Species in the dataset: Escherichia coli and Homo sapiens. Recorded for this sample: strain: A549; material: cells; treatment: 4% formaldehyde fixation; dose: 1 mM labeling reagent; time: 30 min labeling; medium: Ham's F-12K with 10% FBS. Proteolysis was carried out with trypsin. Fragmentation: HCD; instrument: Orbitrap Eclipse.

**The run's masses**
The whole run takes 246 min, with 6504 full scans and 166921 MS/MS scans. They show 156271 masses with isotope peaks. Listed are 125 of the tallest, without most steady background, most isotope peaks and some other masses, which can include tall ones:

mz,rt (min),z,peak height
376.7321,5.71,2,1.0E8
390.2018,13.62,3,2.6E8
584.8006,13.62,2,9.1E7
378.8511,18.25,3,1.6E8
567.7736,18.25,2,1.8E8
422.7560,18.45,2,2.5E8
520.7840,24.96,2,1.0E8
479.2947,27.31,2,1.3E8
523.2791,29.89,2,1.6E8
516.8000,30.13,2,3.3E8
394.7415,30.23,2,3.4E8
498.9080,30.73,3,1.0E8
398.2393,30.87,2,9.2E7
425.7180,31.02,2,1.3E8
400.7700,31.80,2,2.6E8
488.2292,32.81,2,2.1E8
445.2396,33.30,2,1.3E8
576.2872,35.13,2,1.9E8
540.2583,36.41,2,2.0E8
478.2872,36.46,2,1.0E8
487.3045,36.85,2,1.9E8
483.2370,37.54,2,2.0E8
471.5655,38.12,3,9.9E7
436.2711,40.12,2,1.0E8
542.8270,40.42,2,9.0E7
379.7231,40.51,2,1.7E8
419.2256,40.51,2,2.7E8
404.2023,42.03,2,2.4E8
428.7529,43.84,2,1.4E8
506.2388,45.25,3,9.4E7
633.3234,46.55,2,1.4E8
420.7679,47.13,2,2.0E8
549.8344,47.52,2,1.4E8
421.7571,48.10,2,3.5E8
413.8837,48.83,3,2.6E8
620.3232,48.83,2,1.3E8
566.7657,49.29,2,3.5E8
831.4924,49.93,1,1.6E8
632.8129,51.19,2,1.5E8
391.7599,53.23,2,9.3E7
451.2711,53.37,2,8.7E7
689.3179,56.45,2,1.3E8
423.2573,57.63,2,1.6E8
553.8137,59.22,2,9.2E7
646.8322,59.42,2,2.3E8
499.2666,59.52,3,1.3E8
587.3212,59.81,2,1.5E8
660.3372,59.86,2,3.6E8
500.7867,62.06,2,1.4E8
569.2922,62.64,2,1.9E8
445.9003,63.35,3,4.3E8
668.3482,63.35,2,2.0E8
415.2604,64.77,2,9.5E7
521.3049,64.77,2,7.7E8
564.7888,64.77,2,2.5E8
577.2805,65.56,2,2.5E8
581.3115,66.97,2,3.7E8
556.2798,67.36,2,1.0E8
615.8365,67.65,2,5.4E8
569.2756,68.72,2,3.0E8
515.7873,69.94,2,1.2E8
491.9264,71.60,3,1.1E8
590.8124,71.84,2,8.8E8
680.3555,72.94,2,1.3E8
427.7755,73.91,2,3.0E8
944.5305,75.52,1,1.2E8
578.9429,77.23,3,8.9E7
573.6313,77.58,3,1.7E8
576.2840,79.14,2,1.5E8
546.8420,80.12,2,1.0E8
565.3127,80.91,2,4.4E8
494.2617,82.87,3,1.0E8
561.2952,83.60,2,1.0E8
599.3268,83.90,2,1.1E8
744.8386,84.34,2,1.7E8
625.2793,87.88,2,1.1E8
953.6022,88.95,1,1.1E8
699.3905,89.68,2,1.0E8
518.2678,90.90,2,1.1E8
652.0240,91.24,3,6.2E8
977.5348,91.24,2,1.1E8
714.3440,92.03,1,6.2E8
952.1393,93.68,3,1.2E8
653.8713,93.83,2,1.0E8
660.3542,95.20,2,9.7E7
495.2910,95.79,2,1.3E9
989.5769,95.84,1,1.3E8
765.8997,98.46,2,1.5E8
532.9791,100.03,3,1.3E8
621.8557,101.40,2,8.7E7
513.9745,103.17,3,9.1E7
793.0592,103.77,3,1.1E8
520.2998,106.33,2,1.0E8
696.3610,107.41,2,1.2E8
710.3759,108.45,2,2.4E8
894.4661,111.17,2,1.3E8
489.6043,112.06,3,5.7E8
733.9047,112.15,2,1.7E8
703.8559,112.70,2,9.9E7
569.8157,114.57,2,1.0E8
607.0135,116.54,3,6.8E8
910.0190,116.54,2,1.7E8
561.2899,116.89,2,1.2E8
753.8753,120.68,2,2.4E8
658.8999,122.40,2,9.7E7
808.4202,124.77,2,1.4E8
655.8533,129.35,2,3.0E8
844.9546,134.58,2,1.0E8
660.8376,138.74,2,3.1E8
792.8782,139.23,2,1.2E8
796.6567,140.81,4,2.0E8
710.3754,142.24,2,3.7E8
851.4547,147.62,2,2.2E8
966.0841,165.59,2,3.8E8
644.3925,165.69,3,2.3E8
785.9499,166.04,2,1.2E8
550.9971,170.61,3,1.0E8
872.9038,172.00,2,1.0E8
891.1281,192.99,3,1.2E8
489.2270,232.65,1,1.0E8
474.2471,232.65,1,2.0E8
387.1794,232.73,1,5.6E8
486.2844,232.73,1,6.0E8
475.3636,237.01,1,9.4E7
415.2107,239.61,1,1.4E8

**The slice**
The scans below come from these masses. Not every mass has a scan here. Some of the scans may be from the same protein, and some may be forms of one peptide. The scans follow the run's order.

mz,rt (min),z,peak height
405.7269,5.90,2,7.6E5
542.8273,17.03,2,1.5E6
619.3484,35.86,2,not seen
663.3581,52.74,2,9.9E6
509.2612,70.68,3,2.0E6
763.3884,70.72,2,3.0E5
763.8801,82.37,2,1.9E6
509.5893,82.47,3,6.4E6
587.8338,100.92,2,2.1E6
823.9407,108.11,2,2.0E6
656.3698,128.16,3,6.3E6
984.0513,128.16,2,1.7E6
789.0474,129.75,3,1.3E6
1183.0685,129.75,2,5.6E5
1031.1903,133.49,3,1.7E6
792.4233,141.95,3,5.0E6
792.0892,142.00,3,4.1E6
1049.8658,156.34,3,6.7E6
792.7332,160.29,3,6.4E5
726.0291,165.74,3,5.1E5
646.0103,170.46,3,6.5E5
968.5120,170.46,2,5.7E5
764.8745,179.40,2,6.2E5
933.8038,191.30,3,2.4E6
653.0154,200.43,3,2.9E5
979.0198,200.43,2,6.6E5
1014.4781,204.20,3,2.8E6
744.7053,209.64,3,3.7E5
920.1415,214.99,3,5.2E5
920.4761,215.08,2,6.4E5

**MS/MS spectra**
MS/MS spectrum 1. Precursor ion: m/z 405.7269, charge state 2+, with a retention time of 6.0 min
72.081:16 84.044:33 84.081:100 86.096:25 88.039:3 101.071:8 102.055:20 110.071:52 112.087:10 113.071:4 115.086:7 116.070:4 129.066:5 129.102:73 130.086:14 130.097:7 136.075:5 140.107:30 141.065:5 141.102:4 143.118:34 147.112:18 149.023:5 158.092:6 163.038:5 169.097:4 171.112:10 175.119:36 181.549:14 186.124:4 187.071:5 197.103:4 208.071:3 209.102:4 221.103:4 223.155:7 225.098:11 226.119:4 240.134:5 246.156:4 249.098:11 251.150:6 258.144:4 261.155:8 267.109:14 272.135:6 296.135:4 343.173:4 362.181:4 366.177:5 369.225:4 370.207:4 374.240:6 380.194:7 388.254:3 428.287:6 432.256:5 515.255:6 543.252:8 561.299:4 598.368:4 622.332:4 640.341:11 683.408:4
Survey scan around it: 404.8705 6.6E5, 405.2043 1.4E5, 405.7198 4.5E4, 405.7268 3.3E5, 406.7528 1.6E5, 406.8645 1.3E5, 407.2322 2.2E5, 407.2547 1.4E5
Peptide candidates:
#1 AVEHINK [95%]
Identified fragments: 147.11: y1 | 261.16: y2 | 374.24: y3 | 640.34: y5 | 370.21: y6++ | 171.11: b2 | 129.10: y1-H2O | 130.09: y1-NH3 | 622.33: y5-H2O | 143.12: a2 | 362.18: internal EHI-H2O | 366.18: internal VEH | 380.19: internal EHI | 72.08: imm V | 84.04: imm E-H2O | 84.08: imm K-NH3 | 86.10: imm L/I | 102.06: imm E | 110.07: imm H

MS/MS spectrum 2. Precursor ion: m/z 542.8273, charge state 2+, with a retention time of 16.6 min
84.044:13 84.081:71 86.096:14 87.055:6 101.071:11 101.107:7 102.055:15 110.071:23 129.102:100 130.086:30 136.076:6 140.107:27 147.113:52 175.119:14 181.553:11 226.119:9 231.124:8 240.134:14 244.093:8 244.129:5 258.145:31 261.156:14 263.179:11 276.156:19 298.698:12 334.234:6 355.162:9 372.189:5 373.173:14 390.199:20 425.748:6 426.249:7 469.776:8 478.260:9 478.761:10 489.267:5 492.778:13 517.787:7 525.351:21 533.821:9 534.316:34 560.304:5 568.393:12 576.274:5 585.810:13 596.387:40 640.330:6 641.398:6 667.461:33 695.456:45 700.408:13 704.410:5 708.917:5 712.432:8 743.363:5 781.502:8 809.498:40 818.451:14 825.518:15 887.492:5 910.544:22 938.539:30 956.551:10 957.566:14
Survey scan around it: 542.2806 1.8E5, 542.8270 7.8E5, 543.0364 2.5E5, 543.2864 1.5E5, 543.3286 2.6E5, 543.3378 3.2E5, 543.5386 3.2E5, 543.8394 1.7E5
Peptide candidates:
#1 RIAK[+56.0262]AVNEK [90%]
Identified fragments: 147.11: y1 | 276.16: y2 | 390.20: y3 | 489.27: y4 | 560.30: y5 | 525.35: b4 | 263.18: b4++ | 596.39: b5 | 298.70: b5++ | 695.46: b6 | 809.50: b7 | 938.54: b8 | 469.78: b8++ | 129.10: y1-H2O | 130.09: y1-NH3 | 258.15: y2-H2O | 372.19: y3-H2O | 373.17: y3-NH3 | 910.54: y8-H2O | 568.39: a5 | 667.46: a6 | 781.50: a7 | 533.82: precursor-H2O++ | 534.32: precursor-NH3++ | 244.09: internal NE | 84.04: imm E-H2O | 84.08: imm K-NH3 | 86.10: imm L/I | 87.06: imm N | 101.11: imm K | 102.06: imm E

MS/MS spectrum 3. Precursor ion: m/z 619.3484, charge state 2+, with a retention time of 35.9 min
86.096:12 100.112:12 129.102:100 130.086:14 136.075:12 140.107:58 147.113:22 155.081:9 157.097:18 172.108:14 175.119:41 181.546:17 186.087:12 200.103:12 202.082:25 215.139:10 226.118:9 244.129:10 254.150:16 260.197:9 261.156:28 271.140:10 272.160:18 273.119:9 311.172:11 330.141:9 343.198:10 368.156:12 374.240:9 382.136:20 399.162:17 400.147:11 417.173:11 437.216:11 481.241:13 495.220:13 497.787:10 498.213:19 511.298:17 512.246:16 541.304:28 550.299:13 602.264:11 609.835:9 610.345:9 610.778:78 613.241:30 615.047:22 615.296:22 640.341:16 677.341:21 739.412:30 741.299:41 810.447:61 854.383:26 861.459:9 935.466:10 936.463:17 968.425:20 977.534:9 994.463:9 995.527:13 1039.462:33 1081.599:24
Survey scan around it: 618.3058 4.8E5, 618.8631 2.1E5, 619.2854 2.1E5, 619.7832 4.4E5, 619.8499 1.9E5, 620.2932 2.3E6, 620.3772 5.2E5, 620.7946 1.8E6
Against scan 1, the neutral mass is about 427.24 Da heavier. The peaks in common include scan 1's y1, y2, y3 and y5.
Peptide candidates:
#1 GVSK[+56.0262]AVEHINK [90%]
Identified fragments: 147.11: y1 | 261.16: y2 | 374.24: y3 | 511.30: y4 | 640.34: y5 | 739.41: y6 | 810.45: y7 | 497.79: y8++ | 1081.60: y9 | 541.30: y9++ | 157.10: b2 | 244.13: b3 | 977.53: b9 | 130.09: y1-NH3 | 226.12: b3-H2O | 129.10: a2 | 610.35: precursor-H2O++ | 343.20: internal SK[+56.0262]A | 437.22: internal AVEH | 86.10: imm L/I

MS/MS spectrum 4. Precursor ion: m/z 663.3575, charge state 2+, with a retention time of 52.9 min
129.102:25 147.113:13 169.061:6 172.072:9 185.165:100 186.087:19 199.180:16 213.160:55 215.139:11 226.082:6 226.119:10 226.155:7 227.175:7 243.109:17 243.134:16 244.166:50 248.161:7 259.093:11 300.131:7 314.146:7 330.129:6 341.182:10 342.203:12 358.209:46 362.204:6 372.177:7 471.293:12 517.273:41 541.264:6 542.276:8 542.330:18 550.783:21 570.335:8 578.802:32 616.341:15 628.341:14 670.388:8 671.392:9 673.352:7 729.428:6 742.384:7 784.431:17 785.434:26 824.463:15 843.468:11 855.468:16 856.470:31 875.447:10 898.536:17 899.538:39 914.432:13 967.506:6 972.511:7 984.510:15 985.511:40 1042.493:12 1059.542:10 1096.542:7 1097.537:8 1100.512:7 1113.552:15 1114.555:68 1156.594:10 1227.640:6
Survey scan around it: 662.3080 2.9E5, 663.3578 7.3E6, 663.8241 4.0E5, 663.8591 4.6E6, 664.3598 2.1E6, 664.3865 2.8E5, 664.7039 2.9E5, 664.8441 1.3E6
Peptide candidates:
#1 VLEEANQAINPK [99%]
Identified fragments: 147.11: y1 | 244.17: y2 | 358.21: y3 | 471.29: y4 | 542.33: y5 | 670.39: y6 | 784.43: y7 | 855.47: y8 | 984.51: y9 | 1113.55: y10 | 213.16: b2 | 342.20: b3 | 542.28: b5 | 129.10: y1-H2O | 226.16: y2-H2O | 341.18: y3-NH3 | 185.17: a2 | 314.15: internal ANQ | 330.13: internal EEA | 372.18: internal LEE

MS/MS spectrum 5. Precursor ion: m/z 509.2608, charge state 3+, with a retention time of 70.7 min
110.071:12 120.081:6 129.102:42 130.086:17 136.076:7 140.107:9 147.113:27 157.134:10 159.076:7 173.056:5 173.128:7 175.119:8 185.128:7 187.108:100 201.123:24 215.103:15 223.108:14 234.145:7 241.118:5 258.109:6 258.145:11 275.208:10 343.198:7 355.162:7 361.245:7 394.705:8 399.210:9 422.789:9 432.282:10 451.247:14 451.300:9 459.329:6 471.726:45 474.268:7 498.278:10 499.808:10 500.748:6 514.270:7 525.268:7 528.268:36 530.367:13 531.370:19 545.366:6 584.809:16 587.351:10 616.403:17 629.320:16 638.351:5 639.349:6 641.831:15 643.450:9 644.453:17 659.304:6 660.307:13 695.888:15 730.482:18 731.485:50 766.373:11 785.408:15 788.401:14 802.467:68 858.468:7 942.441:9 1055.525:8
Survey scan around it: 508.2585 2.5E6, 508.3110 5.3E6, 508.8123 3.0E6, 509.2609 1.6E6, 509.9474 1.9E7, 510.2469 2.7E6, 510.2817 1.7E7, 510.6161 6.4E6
Peptide candidates:
#1 LAQANGWGVMVSHR [90%]
Identified fragments: 175.12: y1 | 399.21: y3 | 498.28: y4 | 629.32: y5 | 785.41: y7 | 185.13: b2 | 157.13: a2 | 110.07: imm H

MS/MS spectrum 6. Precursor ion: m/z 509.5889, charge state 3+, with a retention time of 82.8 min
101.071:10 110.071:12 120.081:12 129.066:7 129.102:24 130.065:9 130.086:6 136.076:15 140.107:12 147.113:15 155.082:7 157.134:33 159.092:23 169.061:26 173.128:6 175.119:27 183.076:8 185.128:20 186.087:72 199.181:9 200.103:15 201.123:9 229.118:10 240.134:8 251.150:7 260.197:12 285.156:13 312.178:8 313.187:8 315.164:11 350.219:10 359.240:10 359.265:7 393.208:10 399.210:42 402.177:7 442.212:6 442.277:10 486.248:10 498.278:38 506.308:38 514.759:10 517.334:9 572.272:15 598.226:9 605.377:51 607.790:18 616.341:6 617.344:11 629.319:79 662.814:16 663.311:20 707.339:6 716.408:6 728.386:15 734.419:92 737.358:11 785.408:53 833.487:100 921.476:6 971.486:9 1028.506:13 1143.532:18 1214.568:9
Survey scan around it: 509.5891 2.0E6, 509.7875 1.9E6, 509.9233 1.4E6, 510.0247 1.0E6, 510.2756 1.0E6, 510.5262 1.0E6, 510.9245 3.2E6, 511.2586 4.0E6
Against scan 5, this peptide measures about 0.98 Da heavier. The peaks in common include that scan's b2, y1, y3, y4, y5 and y7.
Peptide candidates:
#1 LAQAN[+0.9840]GWGVMVSHR [99%]
Identified fragments: 175.12: y1 | 312.18: y2 | 399.21: y3 | 498.28: y4 | 629.32: y5 | 315.16: y5++ | 728.39: y6 | 785.41: y7 | 393.21: y7++ | 971.49: y8 | 486.25: y8++ | 1028.51: y9 | 514.76: y9++ | 1143.53: y10 | 572.27: y10++ | 1214.57: y11 | 607.79: y11++ | 707.34: y13++ | 185.13: b2 | 313.19: b3 | 662.81: y12-H2O++ | 663.31: y12-NH3++ | 157.13: a2 | 200.10: internal AQ | 101.07: imm Q | 110.07: imm H | 159.09: imm W

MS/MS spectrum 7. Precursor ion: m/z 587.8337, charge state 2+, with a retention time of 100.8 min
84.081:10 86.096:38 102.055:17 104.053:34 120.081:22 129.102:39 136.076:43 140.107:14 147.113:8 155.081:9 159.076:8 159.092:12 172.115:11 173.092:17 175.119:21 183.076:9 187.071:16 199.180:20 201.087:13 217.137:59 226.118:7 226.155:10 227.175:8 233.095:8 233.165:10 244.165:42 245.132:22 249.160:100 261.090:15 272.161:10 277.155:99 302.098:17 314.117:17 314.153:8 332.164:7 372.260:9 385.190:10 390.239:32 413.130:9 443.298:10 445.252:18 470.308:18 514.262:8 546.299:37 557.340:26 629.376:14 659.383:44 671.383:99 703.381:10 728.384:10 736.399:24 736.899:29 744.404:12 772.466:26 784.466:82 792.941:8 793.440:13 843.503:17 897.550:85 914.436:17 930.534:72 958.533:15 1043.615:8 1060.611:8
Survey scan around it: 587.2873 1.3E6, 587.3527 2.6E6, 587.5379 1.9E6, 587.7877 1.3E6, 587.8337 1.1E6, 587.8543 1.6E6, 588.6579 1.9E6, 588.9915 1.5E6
Peptide candidates:
#1 MLSALLTGVNR [99%]
Identified fragments: 175.12: y1 | 445.25: y4 | 546.30: y5 | 659.38: y6 | 772.47: y7 | 843.50: y8 | 930.53: y9 | 1043.62: y10 | 245.13: b2 | 332.16: b3 | 314.15: b3-H2O | 385.19: b4-H2O | 217.14: a2 | 272.16: internal LSA | 86.10: imm L/I | 104.05: imm M
Apparently also in the isolation window: EAMEDGEIDGNKVTLDWAKPK, charge 4, m/z 587.29; its peaks: 147.11: y1 | 201.09: b2 | 244.17: y2 | 372.26: y3 | 443.30: y4 | 629.38: y5 | 744.40: y6 | 958.53: y8

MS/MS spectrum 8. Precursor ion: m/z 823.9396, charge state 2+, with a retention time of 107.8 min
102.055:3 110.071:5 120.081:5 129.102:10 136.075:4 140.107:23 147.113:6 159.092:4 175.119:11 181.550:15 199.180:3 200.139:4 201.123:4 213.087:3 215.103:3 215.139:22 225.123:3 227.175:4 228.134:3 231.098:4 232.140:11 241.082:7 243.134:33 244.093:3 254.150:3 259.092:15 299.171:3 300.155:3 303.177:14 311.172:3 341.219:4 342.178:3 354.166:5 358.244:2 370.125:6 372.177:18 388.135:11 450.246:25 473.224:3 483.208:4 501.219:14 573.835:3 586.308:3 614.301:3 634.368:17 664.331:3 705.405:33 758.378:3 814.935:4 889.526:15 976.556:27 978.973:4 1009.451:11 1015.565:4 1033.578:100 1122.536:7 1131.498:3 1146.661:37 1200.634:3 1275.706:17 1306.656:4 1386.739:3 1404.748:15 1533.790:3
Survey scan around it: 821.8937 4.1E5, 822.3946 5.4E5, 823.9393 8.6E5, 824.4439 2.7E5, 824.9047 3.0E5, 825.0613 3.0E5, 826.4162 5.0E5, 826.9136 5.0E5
Peptide candidates:
#1 IEEELGSK[+56.0262]AK[+56.0262]FAGR [90%]
Identified fragments: 175.12: y1 | 232.14: y2 | 303.18: y3 | 450.25: y4 | 634.37: y5 | 705.41: y6 | 889.53: y7 | 976.56: y8 | 1033.58: y9 | 1146.66: y10 | 573.84: y10++ | 1275.71: y11 | 1404.75: y12 | 1533.79: y13 | 243.13: b2 | 372.18: b3 | 501.22: b4 | 614.30: b5 | 1015.57: y9-H2O | 1386.74: y12-H2O | 225.12: b2-H2O | 354.17: b3-H2O | 483.21: b4-H2O | 215.14: a2 | 473.22: a4 | 586.31: a5 | 814.94: precursor-H2O++ | 231.10: internal EE-CO | 241.08: internal EE-H2O | 259.09: internal EE | 300.16: internal ELG | 370.13: internal EEE-H2O | 388.14: internal EEE | 102.06: imm E | 120.08: imm F

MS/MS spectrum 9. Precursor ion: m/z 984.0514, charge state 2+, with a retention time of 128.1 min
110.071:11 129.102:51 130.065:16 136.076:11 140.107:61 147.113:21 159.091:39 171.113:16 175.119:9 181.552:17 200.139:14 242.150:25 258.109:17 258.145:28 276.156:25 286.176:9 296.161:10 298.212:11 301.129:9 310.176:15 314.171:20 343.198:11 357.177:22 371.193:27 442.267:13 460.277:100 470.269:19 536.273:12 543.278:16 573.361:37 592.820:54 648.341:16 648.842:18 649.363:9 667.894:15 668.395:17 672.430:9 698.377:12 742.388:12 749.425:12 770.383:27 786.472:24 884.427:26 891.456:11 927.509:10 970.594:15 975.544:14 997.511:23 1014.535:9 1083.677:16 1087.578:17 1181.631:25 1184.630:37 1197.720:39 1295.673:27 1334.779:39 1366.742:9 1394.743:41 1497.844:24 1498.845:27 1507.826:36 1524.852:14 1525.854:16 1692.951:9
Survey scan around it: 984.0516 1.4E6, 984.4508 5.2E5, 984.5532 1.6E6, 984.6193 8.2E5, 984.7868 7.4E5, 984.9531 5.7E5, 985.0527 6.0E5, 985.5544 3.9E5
Peptide candidates:
#1 IGAEVYHNLK[+56.0262]NVIK[+56.0262]EK [90%]
Identified fragments: 147.11: y1 | 276.16: y2 | 460.28: y3 | 573.36: y4 | 672.43: y5 | 786.47: y6 | 970.59: y7 | 1083.68: y8 | 1197.72: y9 | 1334.78: y10 | 667.89: y10++ | 1497.84: y11 | 749.43: y11++ | 927.51: y15++ | 171.11: b2 | 242.15: b3 | 371.19: b4 | 770.38: b7 | 884.43: b8 | 997.51: b9 | 1181.63: b10 | 1295.67: b11 | 648.34: b11++ | 1394.74: b12 | 1507.83: b13 | 129.10: y1-H2O | 258.15: y2-H2O | 442.27: y3-H2O | 343.20: a4 | 742.39: a7 | 1366.74: a12 | 975.54: precursor-NH3++ | 258.11: internal GAE | 286.18: internal K[+56.0262]E-CO | 296.16: internal K[+56.0262]E-H2O | 298.21: internal LK[+56.0262] | 301.13: internal YH | 314.17: internal K[+56.0262]E | 357.18: internal GAEV | 110.07: imm H | 136.08: imm Y | 648.84: b11++ isotope | 668.40: y10++ isotope | 1498.85: y11 isotope

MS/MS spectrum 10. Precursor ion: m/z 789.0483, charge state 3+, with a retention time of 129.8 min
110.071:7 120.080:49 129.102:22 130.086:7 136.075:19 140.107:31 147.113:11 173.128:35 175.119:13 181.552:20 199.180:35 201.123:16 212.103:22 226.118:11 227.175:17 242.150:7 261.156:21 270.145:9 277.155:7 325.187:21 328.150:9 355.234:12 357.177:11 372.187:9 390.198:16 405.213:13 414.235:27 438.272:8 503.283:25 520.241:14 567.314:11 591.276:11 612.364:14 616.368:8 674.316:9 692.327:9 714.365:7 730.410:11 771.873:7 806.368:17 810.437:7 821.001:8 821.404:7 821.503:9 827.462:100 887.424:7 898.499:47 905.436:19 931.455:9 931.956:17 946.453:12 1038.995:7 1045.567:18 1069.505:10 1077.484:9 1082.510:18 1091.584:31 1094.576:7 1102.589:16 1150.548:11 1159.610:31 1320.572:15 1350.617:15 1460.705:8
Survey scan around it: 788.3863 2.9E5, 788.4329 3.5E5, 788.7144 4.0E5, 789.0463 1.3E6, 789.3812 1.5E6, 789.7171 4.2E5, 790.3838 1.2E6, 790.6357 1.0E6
Peptide candidates:
#1 YGK[+56.0262]DATNVGDEGGFAPNILENK [85%]
Identified fragments: 147.11: y1 | 261.16: y2 | 390.20: y3 | 503.28: y4 | 616.37: y5 | 730.41: y6 | 827.46: y7 | 414.24: y7++ | 898.50: y8 | 1045.57: y9 | 1102.59: y10 | 1159.61: y11 | 1460.71: y14 | 405.21: b3 | 520.24: b4 | 591.28: b5 | 692.33: b6 | 806.37: b7 | 905.44: b8 | 1077.48: b10 | 1320.57: b13 | 129.10: y1-H2O | 130.09: y1-NH3 | 372.19: y3-H2O | 810.44: y7-NH3 | 771.87: y15-NH3++ | 674.32: b6-H2O | 887.42: b8-H2O | 199.18: internal IL-CO | 212.10: internal PN | 227.18: internal IL | 242.15: internal GK[+56.0262] | 325.19: internal PNI | 357.18: internal GK[+56.0262]D | 438.27: internal PNIL | 567.31: internal PNILE | 120.08: imm F | 136.08: imm Y

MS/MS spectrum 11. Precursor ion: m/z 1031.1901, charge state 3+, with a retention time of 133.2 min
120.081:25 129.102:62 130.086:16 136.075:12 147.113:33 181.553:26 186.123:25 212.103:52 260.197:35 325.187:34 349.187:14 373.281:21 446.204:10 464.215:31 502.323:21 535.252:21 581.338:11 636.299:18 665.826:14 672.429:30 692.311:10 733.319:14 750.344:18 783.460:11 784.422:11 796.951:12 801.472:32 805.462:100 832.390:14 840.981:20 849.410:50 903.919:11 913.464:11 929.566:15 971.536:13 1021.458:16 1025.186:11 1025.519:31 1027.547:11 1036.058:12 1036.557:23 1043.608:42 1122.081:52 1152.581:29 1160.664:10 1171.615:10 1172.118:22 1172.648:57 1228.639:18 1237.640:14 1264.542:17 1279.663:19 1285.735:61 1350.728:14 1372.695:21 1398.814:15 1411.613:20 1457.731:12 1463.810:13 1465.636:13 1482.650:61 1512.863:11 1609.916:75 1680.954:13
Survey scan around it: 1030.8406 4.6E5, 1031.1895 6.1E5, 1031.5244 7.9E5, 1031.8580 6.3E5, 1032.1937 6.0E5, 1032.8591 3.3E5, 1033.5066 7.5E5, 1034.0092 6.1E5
Peptide candidates:
#1 YGKDATNVGDEGGFAPNILENKEGLELLK [99%]
Identified fragments: 147.11: y1 | 260.20: y2 | 373.28: y3 | 502.32: y4 | 672.43: y6 | 801.47: y7 | 929.57: y8 | 1043.61: y9 | 1172.65: y10 | 1285.74: y11 | 1398.81: y12 | 1512.86: y13 | 1609.92: y14 | 805.46: y14++ | 1680.95: y15 | 840.98: y15++ | 971.54: y18++ | 1036.06: y19++ | 1122.08: y21++ | 1171.62: y22++ | 1228.64: y23++ | 349.19: b3 | 464.22: b4 | 535.25: b5 | 636.30: b6 | 750.34: b7 | 849.41: b8 | 1021.46: b10 | 1264.54: b13 | 1411.61: b14 | 1482.65: b15 | 903.92: b18++ | 129.10: y1-H2O | 130.09: y1-NH3 | 783.46: y7-H2O | 796.95: y14-NH3++ | 1027.55: y19-NH3++ | 446.20: b4-H2O | 733.32: b7-NH3 | 832.39: b8-NH3 | 1465.64: b15-NH3 | 1025.19: precursor-H2O+++ | 1025.52: precursor-NH3+++ | 186.12: internal GK | 212.10: internal PN | 325.19: internal PNI | 120.08: imm F | 136.08: imm Y | 1036.56: y19++ isotope | 1172.12: y22++ isotope

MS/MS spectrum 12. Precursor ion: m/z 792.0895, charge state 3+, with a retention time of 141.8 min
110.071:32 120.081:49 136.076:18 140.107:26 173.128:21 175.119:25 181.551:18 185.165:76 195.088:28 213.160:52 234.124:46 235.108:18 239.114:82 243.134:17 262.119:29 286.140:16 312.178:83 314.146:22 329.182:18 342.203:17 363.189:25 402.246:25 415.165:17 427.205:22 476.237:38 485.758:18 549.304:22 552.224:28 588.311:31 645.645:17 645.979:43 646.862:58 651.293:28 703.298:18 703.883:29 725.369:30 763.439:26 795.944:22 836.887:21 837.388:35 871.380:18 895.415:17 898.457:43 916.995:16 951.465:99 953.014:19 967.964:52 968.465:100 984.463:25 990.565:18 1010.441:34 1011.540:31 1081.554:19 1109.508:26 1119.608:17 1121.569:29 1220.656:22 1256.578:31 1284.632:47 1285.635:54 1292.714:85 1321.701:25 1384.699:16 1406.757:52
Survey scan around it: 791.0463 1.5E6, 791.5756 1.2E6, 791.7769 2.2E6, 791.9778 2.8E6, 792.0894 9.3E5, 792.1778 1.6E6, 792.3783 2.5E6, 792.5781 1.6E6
Against scan 4, the neutral mass is about 1048.55 Da heavier. Shared peaks include scan 4's b2 and b3. Shifted by that mass: scan 4's y2 to 1292.71 (y10 here), y3 to 1406.76 (y11 here).
Peptide candidates:
#1 VLEEANQAINPK[+56.0262]LMQLVDHR [85%]
Identified fragments: 175.12: y1 | 312.18: y2 | 427.21: y3 | 898.46: y7 | 1011.54: y8 | 1292.71: y10 | 646.86: y10++ | 1406.76: y11 | 703.88: y11++ | 795.94: y13++ | 917.00: y15++ | 1081.55: y18++ | 213.16: b2 | 342.20: b3 | 185.17: a2 | 314.15: internal ANQ | 110.07: imm H

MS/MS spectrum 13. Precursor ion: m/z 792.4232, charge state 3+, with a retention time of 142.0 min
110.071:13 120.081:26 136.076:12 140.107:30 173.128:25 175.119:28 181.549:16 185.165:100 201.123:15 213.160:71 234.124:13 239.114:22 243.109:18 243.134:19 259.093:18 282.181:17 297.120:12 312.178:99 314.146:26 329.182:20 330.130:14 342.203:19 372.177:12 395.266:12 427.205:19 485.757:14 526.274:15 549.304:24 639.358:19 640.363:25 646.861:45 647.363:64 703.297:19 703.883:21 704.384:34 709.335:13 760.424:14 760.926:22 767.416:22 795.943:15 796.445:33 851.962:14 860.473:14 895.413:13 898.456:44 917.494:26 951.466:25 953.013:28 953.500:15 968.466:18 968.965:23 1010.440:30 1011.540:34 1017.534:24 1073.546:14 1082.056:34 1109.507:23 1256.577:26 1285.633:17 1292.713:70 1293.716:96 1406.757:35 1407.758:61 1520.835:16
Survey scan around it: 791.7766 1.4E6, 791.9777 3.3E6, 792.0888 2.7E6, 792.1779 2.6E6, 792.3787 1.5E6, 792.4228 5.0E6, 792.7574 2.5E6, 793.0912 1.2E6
Relative to scan 12, this peptide measures about 1.00 Da heavier. Recurring here: that scan's b2, b3, y1, y2, y3, y7 and y8. Shifted by that mass, divided by the ion's charge: that scan's y10 to 1293.72, y10++ to 647.36, y11 to 1407.76, y11++ to 704.38, y13++ to 796.45.
Peptide candidates:
#1 VLEEANQAINPK[+57.0215]LMQLVDHR [75%]
Identified fragments: 175.12: y1 | 312.18: y2 | 427.21: y3 | 526.27: y4 | 639.36: y5 | 767.42: y6 | 898.46: y7 | 1011.54: y8 | 1293.72: y10 | 647.36: y10++ | 1407.76: y11 | 704.38: y11++ | 1520.84: y12 | 760.93: y12++ | 796.45: y13++ | 860.47: y14++ | 917.49: y15++ | 953.01: y16++ | 1017.53: y17++ | 1082.06: y18++ | 213.16: b2 | 342.20: b3 | 851.96: y14-NH3++ | 1073.55: y18-NH3++ | 185.17: a2 | 243.11: internal NQ | 243.13: internal LE | 259.09: internal EE | 314.15: internal ANQ | 330.13: internal EEA | 372.18: internal LEE | 110.07: imm H

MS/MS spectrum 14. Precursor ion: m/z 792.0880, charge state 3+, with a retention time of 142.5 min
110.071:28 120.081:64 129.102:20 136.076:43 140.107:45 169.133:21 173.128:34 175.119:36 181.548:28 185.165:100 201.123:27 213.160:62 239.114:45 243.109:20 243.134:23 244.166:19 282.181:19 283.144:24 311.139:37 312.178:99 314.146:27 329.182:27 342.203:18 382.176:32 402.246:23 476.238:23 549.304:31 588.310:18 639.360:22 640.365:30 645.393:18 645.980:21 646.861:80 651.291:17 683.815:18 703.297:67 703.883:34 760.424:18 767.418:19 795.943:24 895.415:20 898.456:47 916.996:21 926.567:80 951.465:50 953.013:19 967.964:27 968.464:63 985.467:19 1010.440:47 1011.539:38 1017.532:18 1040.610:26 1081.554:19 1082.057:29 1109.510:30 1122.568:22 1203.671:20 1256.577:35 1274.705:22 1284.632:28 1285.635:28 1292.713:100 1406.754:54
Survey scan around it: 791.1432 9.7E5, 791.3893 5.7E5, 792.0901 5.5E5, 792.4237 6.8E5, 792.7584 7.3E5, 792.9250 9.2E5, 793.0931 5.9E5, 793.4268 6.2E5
Same precursor as scan 12. Recurring here: that scan's y8, y10, y10++, y11, y11++, y13++, y15++ and y18++.
Peptide candidates:
#1 VLEEANQAINPK[+56.0262]LMQLVDHR [80%]
Identified fragments: 175.12: y1 | 312.18: y2 | 639.36: y5 | 767.42: y6 | 898.46: y7 | 1011.54: y8 | 1292.71: y10 | 646.86: y10++ | 1406.75: y11 | 703.88: y11++ | 760.42: y12++ | 795.94: y13++ | 917.00: y15++ | 1081.55: y18++ | 213.16: b2 | 342.20: b3 | 1274.71: y10-H2O | 185.17: a2 | 243.11: internal NQ | 243.13: internal LE | 282.18: internal PK[+56.0262] | 314.15: internal ANQ | 110.07: imm H | 1082.06: y18++ isotope

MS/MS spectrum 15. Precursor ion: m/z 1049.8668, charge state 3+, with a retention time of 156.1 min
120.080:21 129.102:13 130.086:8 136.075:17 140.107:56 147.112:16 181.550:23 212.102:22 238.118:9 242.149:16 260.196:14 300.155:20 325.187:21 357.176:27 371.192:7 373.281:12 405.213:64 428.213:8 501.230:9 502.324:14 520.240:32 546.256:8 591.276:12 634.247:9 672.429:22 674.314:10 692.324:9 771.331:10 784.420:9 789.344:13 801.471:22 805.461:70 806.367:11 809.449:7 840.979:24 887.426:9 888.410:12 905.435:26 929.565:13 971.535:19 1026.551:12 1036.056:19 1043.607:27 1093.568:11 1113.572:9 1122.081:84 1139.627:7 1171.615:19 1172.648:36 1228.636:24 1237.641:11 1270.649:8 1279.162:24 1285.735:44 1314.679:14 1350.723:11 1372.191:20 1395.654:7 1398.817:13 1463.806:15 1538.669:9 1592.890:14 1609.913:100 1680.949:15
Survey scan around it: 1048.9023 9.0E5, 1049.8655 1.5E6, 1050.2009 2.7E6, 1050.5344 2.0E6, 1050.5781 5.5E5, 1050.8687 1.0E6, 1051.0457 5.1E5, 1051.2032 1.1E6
Relative to scan 11, this peptide measures about 56.03 Da heavier. Recurring here: scan 11's y14++, y15, y15++, y18++, y19++, y21++, y22++ and y23++. Shifted by that mass: that scan's b3 to 405.21, b4 to 520.24, b5 to 591.28, b6 to 692.32, b7 to 806.37.
Peptide candidates:
#1 YGK[+56.0262]DATNVGDEGGFAPNILENKEGLELLK [90%]
Identified fragments: 147.11: y1 | 260.20: y2 | 373.28: y3 | 502.32: y4 | 672.43: y6 | 801.47: y7 | 929.57: y8 | 1043.61: y9 | 1172.65: y10 | 1285.74: y11 | 1398.82: y12 | 1609.91: y14 | 805.46: y14++ | 1680.95: y15 | 840.98: y15++ | 971.54: y18++ | 1036.06: y19++ | 1093.57: y20++ | 1122.08: y21++ | 1171.62: y22++ | 1228.64: y23++ | 1279.16: y24++ | 1314.68: y25++ | 1372.19: y26++ | 405.21: b3 | 520.24: b4 | 591.28: b5 | 692.32: b6 | 806.37: b7 | 905.44: b8 | 1538.67: b15 | 129.10: y1-H2O | 130.09: y1-NH3 | 1592.89: y14-NH3 | 1113.57: y21-NH3++ | 1270.65: y24-NH3++ | 674.31: b6-H2O | 789.34: b7-NH3 | 887.43: b8-H2O | 888.41: b8-NH3 | 212.10: internal PN | 242.15: internal GK[+56.0262] | 300.16: internal K[+56.0262]D | 325.19: internal PNI | 357.18: internal GK[+56.0262]D | 371.19: internal K[+56.0262]DA | 428.21: internal GK[+56.0262]DA | 501.23: internal ENKE | 120.08: imm F | 136.08: imm Y

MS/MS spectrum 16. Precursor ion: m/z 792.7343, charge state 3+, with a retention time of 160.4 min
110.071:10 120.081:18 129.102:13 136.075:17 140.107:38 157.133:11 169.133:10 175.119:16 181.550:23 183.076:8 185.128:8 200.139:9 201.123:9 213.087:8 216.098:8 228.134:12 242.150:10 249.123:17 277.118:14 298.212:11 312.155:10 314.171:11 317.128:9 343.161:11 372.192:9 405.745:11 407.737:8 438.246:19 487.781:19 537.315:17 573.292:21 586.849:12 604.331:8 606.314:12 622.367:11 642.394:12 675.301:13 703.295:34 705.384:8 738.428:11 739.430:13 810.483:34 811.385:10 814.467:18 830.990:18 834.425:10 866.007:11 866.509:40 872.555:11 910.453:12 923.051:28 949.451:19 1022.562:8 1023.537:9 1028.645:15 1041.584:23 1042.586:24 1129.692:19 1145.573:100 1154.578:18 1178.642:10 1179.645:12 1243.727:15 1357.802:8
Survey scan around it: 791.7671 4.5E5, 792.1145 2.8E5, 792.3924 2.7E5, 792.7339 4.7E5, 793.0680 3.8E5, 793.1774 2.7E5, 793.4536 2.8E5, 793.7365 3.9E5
Peptide candidates:
#1 EFLAK[+56.0262]EESQIPVDEVFFHR [35%]
Identified fragments: 175.12: y1 | 606.31: y4 | 705.38: y5 | 834.43: y6 | 949.45: y7 | 1145.57: y9 | 573.29: y9++ | 277.12: b2 | 372.19: b3-H2O | 249.12: a2 | 312.16: internal PVD | 110.07: imm H | 120.08: imm F

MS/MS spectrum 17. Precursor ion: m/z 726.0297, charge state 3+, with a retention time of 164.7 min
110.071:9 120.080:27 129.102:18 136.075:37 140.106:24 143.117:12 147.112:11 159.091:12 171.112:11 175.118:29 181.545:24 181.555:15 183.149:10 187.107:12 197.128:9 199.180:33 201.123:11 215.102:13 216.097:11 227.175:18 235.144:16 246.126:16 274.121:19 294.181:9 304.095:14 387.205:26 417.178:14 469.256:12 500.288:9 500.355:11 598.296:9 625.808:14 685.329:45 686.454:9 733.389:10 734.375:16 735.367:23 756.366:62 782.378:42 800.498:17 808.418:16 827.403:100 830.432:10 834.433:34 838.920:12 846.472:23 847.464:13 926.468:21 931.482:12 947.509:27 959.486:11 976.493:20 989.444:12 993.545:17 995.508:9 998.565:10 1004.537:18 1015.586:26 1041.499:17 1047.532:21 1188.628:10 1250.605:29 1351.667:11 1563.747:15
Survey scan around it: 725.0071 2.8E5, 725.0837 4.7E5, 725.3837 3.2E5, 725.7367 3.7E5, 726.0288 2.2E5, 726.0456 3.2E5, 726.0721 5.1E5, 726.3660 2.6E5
Peptide candidates:
#1 AGYTDKVVIGMDVAASEFFR [99%]
Identified fragments: 175.12: y1 | 469.26: y3 | 598.30: y4 | 685.33: y5 | 756.37: y6 | 827.40: y7 | 926.47: y8 | 1041.50: y9 | 735.37: b7 | 834.43: b8 | 947.51: b9 | 1004.54: b10 | 1250.61: b12 | 625.81: b12++ | 274.12: b3-H2O | 143.12: internal IG-CO | 171.11: internal IG | 187.11: internal DV-CO | 215.10: internal DV | 304.10: internal GMD | 417.18: internal IGMD | 120.08: imm F | 136.08: imm Y
Apparently also in the isolation window: KFESEILEAISQNSVVIIR, charge 3, m/z 725.74; its peaks: 500.36: y4 | 686.45: y6 | 734.38: b6 | 800.50: y7 | 976.49: b8 | 1015.59: y9 | 1047.53: b9

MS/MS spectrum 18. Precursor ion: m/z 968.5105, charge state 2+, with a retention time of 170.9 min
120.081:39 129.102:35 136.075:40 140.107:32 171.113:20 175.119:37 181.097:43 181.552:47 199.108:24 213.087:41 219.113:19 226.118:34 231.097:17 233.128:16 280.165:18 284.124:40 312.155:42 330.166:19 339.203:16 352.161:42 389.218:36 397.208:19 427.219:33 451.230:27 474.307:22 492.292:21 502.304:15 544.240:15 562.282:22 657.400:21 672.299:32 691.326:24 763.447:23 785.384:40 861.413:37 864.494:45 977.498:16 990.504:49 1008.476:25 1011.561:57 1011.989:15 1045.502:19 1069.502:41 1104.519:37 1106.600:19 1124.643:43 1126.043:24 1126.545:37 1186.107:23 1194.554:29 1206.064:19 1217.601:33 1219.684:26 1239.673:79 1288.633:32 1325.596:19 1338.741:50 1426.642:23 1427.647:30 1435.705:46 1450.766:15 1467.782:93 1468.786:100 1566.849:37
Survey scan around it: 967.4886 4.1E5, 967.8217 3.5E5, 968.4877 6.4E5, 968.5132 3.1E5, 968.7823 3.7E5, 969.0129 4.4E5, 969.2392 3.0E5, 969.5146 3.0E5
Peptide candidates:
#1 GNPTVEVDLFTSK[+56.0262]GLFR [90%]
Identified fragments: 175.12: y1 | 492.29: y4 | 763.45: y6 | 864.49: y7 | 1011.56: y8 | 1124.64: y9 | 1239.67: y10 | 1338.74: y11 | 1467.78: y12 | 1566.85: y13 | 1450.77: y12-NH3 | 352.16: b4-H2O | 451.23: b5-H2O | 312.16: internal TVE-H2O | 330.17: internal TVE | 427.22: internal PTVE | 502.30: internal K[+56.0262]GLF | 120.08: imm F | 1468.79: y12 isotope

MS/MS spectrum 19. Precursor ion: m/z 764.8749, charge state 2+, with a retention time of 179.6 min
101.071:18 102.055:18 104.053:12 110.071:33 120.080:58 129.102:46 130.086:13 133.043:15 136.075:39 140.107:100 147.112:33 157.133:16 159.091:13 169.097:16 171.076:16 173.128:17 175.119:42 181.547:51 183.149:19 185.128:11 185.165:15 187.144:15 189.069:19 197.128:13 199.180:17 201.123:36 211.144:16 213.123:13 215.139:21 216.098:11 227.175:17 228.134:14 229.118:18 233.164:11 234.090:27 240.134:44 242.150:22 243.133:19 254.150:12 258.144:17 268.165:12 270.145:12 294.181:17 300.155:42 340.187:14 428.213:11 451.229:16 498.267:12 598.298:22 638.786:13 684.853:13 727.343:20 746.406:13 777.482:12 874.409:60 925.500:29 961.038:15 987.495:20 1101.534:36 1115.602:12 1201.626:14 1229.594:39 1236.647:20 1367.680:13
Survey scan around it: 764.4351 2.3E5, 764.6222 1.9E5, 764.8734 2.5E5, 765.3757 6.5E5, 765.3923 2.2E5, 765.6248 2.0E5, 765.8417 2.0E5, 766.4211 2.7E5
Peptide candidates:
#1 DK[+56.0262]QNIFEFFER [90%]
Identified fragments: 175.12: y1 | 451.23: y3 | 598.30: y4 | 727.34: y5 | 874.41: y6 | 987.50: y7 | 1101.53: y8 | 1229.59: y9 | 300.16: b2 | 428.21: b3 | 101.07: imm Q | 102.06: imm E | 120.08: imm F

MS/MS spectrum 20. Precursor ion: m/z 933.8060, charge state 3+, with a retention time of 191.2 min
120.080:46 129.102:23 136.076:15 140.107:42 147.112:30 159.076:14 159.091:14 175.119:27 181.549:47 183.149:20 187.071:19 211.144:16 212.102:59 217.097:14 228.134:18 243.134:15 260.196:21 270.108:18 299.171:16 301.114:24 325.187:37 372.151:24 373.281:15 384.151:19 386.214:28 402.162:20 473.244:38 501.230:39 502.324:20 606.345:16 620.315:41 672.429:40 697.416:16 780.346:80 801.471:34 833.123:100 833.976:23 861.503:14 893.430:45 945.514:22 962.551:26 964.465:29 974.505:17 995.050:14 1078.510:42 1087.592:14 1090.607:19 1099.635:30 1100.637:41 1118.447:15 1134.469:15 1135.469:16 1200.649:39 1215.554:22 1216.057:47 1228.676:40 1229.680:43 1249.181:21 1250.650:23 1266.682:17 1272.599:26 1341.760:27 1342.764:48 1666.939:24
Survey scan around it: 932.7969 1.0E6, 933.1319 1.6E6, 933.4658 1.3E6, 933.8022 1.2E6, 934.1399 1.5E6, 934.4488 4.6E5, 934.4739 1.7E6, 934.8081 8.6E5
Against scan 15, the neutral mass is about 348.18 Da lighter. The peaks in common include scan 15's y1, y2, y3, y4, y6 and y7.
Peptide candidates:
#1 DATNVGDEGGFAPNILENK[+56.0262]EGLELLK [90%]
Identified fragments: 147.11: y1 | 260.20: y2 | 373.28: y3 | 502.32: y4 | 672.43: y6 | 801.47: y7 | 1099.64: y9 | 1228.68: y10 | 1341.76: y11 | 187.07: b2 | 402.16: b4 | 501.23: b5 | 1134.47: b12 | 129.10: y1-H2O | 270.11: b3-H2O | 384.15: b4-H2O | 159.08: a2 | 325.19: internal PNI | 120.08: imm F | 1135.47: b12 isotope | 1229.68: y10 isotope

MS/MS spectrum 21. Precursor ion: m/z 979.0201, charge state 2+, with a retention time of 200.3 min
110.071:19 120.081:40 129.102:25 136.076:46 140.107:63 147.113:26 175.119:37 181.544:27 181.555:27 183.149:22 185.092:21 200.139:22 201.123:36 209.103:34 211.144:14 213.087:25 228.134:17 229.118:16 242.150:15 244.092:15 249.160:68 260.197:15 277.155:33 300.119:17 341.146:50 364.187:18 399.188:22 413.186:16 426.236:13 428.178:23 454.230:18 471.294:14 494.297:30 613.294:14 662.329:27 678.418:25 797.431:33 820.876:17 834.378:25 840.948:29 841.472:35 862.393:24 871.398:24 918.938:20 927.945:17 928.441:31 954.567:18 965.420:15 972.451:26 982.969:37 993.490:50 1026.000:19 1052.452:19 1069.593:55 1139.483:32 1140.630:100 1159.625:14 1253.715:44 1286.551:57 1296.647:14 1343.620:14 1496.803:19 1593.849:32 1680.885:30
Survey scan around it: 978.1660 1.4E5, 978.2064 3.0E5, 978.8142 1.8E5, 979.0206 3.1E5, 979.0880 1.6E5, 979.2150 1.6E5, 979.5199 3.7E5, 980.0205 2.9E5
Peptide candidates:
#1 YISPDQLADLYK[+56.0262]SFIK [90%]
Identified fragments: 147.11: y1 | 260.20: y2 | 494.30: y4 | 678.42: y5 | 954.57: y7 | 1069.59: y8 | 1140.63: y9 | 1253.72: y10 | 1496.80: y12 | 1593.85: y13 | 797.43: y13++ | 1680.89: y14 | 840.95: y14++ | 277.16: b2 | 364.19: b3 | 129.10: y1-H2O | 249.16: a2 | 300.12: internal SPD | 341.15: internal PDQ | 428.18: internal SPDQ | 454.23: internal PDQL | 120.08: imm F | 136.08: imm Y

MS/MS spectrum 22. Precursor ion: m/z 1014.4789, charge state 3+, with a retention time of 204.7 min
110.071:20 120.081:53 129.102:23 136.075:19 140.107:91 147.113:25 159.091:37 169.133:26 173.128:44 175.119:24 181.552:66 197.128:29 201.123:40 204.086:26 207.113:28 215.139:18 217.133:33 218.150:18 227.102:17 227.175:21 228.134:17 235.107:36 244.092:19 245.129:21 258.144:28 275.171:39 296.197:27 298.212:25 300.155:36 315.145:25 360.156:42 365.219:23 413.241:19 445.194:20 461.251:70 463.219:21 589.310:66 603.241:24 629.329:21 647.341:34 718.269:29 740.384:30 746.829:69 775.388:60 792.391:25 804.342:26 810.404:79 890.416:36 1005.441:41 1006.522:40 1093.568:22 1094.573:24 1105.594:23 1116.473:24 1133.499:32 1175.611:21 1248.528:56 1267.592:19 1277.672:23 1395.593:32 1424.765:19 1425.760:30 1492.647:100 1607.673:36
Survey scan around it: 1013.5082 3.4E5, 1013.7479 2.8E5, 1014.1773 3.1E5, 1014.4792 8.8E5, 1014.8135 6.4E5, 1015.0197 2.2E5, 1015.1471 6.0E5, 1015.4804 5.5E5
Peptide candidates:
#1 SFIK[+56.0262]DYPVVSIEDPFDQDDWGAWQK [90%]
Identified fragments: 147.11: y1 | 275.17: y2 | 461.25: y3 | 589.31: y5 | 775.39: y6 | 890.42: y7 | 1005.44: y8 | 1133.50: y9 | 1248.53: y10 | 1395.59: y11 | 1492.65: y12 | 746.83: y12++ | 1607.67: y13 | 804.34: y13++ | 235.11: b2 | 647.34: b5 | 810.40: b6 | 1006.52: b8 | 1105.59: b9 | 129.10: y1-H2O | 258.14: y2-NH3 | 1116.47: y9-NH3 | 629.33: b5-H2O | 792.39: b6-H2O | 207.11: a2 | 169.13: internal PV-CO | 173.13: internal SI-CO | 197.13: internal PV | 201.12: internal SI | 217.13: internal PF-CO | 244.09: internal DQ | 245.13: internal PF | 296.20: internal PVV | 298.21: internal IK[+56.0262] | 300.16: internal K[+56.0262]D | 315.15: internal WQ | 360.16: internal DPF | 413.24: internal IK[+56.0262]D | 445.19: internal SIED | 463.22: internal K[+56.0262]DY | 603.24: internal PFDQD | 718.27: internal PFDQDD | 120.08: imm F | 136.08: imm Y | 159.09: imm W

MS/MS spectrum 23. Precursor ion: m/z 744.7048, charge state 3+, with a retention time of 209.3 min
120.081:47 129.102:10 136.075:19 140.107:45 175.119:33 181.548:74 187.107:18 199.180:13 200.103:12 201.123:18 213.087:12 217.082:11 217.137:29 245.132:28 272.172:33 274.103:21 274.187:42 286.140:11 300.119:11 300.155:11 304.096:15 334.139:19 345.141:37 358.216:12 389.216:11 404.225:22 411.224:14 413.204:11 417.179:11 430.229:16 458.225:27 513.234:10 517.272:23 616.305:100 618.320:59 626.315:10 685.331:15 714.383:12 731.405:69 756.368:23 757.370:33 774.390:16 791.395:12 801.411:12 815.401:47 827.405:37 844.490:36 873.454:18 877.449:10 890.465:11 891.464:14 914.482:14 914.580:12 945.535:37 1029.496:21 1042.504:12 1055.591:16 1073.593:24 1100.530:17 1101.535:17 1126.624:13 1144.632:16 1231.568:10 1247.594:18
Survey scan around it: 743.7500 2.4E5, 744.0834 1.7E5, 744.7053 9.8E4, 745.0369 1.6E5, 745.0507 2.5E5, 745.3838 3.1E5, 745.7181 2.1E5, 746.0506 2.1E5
Peptide candidates:
#1 AGYTDK[+56.0262]VVIGMDVAASEFFR [30%]
Identified fragments: 175.12: y1 | 685.33: y5 | 756.37: y6 | 827.41: y7 | 791.40: b7 | 890.47: b8 | 774.39: b15++ | 1029.50: b19++ | 120.08: imm F | 136.08: imm Y

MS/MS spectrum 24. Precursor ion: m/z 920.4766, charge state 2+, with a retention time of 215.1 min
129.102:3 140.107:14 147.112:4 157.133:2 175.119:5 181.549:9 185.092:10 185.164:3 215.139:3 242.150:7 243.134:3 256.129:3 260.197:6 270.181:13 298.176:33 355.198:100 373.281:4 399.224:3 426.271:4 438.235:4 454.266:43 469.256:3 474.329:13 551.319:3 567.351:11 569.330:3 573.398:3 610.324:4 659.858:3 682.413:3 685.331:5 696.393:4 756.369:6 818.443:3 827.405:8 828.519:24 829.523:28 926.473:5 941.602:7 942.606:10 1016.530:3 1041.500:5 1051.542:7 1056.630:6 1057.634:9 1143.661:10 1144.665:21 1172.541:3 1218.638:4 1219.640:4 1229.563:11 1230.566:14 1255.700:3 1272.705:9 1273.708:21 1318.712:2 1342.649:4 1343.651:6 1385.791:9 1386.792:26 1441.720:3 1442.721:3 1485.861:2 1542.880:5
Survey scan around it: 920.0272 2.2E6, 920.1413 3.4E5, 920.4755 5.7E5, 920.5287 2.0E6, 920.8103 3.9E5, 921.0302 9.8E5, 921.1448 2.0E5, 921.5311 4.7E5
Peptide candidates:
#1 DK[+56.0262]VVIGMDVAASEFFR [40%]
Identified fragments: 175.12: y1 | 469.26: y3 | 685.33: y5 | 756.37: y6 | 827.41: y7 | 926.47: y8 | 1041.50: y9 | 1172.54: y10 | 1229.56: y11 | 1342.65: y12 | 1441.72: y13 | 399.22: b3 | 1230.57: y11 isotope | 1442.72: y13 isotope

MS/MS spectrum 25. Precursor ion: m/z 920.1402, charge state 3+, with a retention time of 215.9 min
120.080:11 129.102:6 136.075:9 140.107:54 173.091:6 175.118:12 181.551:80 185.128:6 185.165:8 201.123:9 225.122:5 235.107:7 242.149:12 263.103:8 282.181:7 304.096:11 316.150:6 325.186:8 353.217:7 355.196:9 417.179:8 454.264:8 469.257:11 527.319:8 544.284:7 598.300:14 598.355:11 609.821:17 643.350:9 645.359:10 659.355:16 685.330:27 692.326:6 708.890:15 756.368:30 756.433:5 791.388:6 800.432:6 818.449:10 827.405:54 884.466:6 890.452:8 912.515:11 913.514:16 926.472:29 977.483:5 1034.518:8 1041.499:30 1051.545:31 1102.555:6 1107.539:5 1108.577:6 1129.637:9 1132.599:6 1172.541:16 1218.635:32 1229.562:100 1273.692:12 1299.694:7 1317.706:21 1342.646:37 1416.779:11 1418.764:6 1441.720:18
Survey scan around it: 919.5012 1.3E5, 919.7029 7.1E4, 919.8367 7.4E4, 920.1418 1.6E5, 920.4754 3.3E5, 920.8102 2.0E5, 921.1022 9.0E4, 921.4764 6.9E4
Compared with scan 17, this peptide measures about 582.33 Da heavier. Shared peaks include scan 17's y1, y3, y4, y5, y6, y7, y8 and y9. Moved by the same mass: scan 17's b7 to 1317.71 (b12 here), b8 to 1416.78 (b13 here).
Peptide candidates:
#1 TAIGK[+56.0262]AGYTDK[+56.0262]VVIGMDVAASEFFR [75%]
Identified fragments: 175.12: y1 | 469.26: y3 | 598.30: y4 | 685.33: y5 | 756.37: y6 | 827.41: y7 | 926.47: y8 | 1041.50: y9 | 1172.54: y10 | 1229.56: y11 | 1342.65: y12 | 1441.72: y13 | 173.09: b2 | 527.32: b5 | 598.36: b6 | 818.45: b8 | 1034.52: b10 | 1218.64: b11 | 609.82: b11++ | 1317.71: b12 | 659.36: b12++ | 1416.78: b13 | 708.89: b13++ | 1107.54: y20-H2O++ | 325.19: b4-H2O | 800.43: b8-H2O | 1299.69: b12-H2O | 756.43: b14-H2O++ | 185.13: internal AI | 242.15: internal GK[+56.0262] | 304.10: internal GMD | 417.18: internal IGMD | 120.08: imm F | 136.08: imm Y

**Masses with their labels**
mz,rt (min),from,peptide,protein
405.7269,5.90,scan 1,AVEHINK,ENO1
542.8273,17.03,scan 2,RIAK[+56.0262]AVNEK,ENO1
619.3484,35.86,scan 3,GVSK[+56.0262]AVEHINK,ENO1
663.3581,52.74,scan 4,VLEEANQAINPK,DDX17
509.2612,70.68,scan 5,LAQANGWGVMVSHR,ENO1
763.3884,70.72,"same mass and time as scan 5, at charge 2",LAQANGWGVMVSHR,ENO1
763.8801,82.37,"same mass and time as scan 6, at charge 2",LAQAN[+0.9840]GWGVMVSHR,ENO1
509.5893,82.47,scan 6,LAQAN[+0.9840]GWGVMVSHR,ENO1
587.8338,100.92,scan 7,MLSALLTGVNR,CEBPZ
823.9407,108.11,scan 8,IEEELGSK[+56.0262]AK[+56.0262]FAGR,ENO1
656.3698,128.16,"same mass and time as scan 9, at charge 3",IGAEVYHNLK[+56.0262]NVIK[+56.0262]EK,ENO1
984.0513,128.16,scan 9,IGAEVYHNLK[+56.0262]NVIK[+56.0262]EK,ENO1
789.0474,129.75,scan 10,YGK[+56.0262]DATNVGDEGGFAPNILENK,ENO1
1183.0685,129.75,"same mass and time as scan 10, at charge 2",YGK[+56.0262]DATNVGDEGGFAPNILENK,ENO1
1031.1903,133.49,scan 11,YGKDATNVGDEGGFAPNILENKEGLELLK,ENO1
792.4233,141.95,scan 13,VLEEANQAINPK[+57.0215]LMQLVDHR (uncertain),"DDX17, if the peptide is right"
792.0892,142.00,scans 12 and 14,VLEEANQAINPK[+56.0262]LMQLVDHR,DDX17
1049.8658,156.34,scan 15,YGK[+56.0262]DATNVGDEGGFAPNILENKEGLELLK,ENO1
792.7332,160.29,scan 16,EFLAK[+56.0262]EESQIPVDEVFFHR (only a guess),"CEBPZ, if the peptide is right"
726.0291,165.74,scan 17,AGYTDKVVIGMDVAASEFFR,ENO1
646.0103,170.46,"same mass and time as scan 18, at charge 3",GNPTVEVDLFTSK[+56.0262]GLFR,ENO1
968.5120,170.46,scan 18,GNPTVEVDLFTSK[+56.0262]GLFR,ENO1
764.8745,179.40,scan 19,DK[+56.0262]QNIFEFFER,CEBPZ
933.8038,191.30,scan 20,DATNVGDEGGFAPNILENK[+56.0262]EGLELLK,ENO1
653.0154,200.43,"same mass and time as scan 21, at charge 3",YISPDQLADLYK[+56.0262]SFIK,ENO1
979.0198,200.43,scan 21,YISPDQLADLYK[+56.0262]SFIK,ENO1
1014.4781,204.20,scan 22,SFIK[+56.0262]DYPVVSIEDPFDQDDWGAWQK,ENO1
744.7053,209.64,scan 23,AGYTDK[+56.0262]VVIGMDVAASEFFR (only a guess),"ENO1, if the peptide is right"
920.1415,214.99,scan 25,TAIGK[+56.0262]AGYTDK[+56.0262]VVIGMDVAASEFFR (uncertain),"ENO1, if the peptide is right"
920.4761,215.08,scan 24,DK[+56.0262]VVIGMDVAASEFFR (only a guess),"ENO1, if the peptide is right"

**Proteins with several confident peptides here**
- Scans 1, 2, 3, 5, 6, 8, 9, 10, 11, 15, 17, 18, 20, 21 and 22: 13 peptides of Alpha-enolase (ENO1, P06733). These scans cover residues 16-32, 61-71, 184-228, 234-253, 270-306, 327-335, 359-372 and 413-426 of its 434 residues. Scans 23, 24 and 25 may belong here too.
- Scans 4 and 12: 2 peptides of Probable ATP-dependent RNA helicase DDX17 (DDX17, Q92841). These scans cover residues 536-555 of its 729 residues. Scans 13 and 14 may belong here too.
- Scans 7 and 19: 2 peptides of CCAAT/enhancer-binding protein zeta (CEBPZ, Q03701). These scans cover residues 162-172 and 482-492 of its 1054 residues. Scan 16 may belong here too.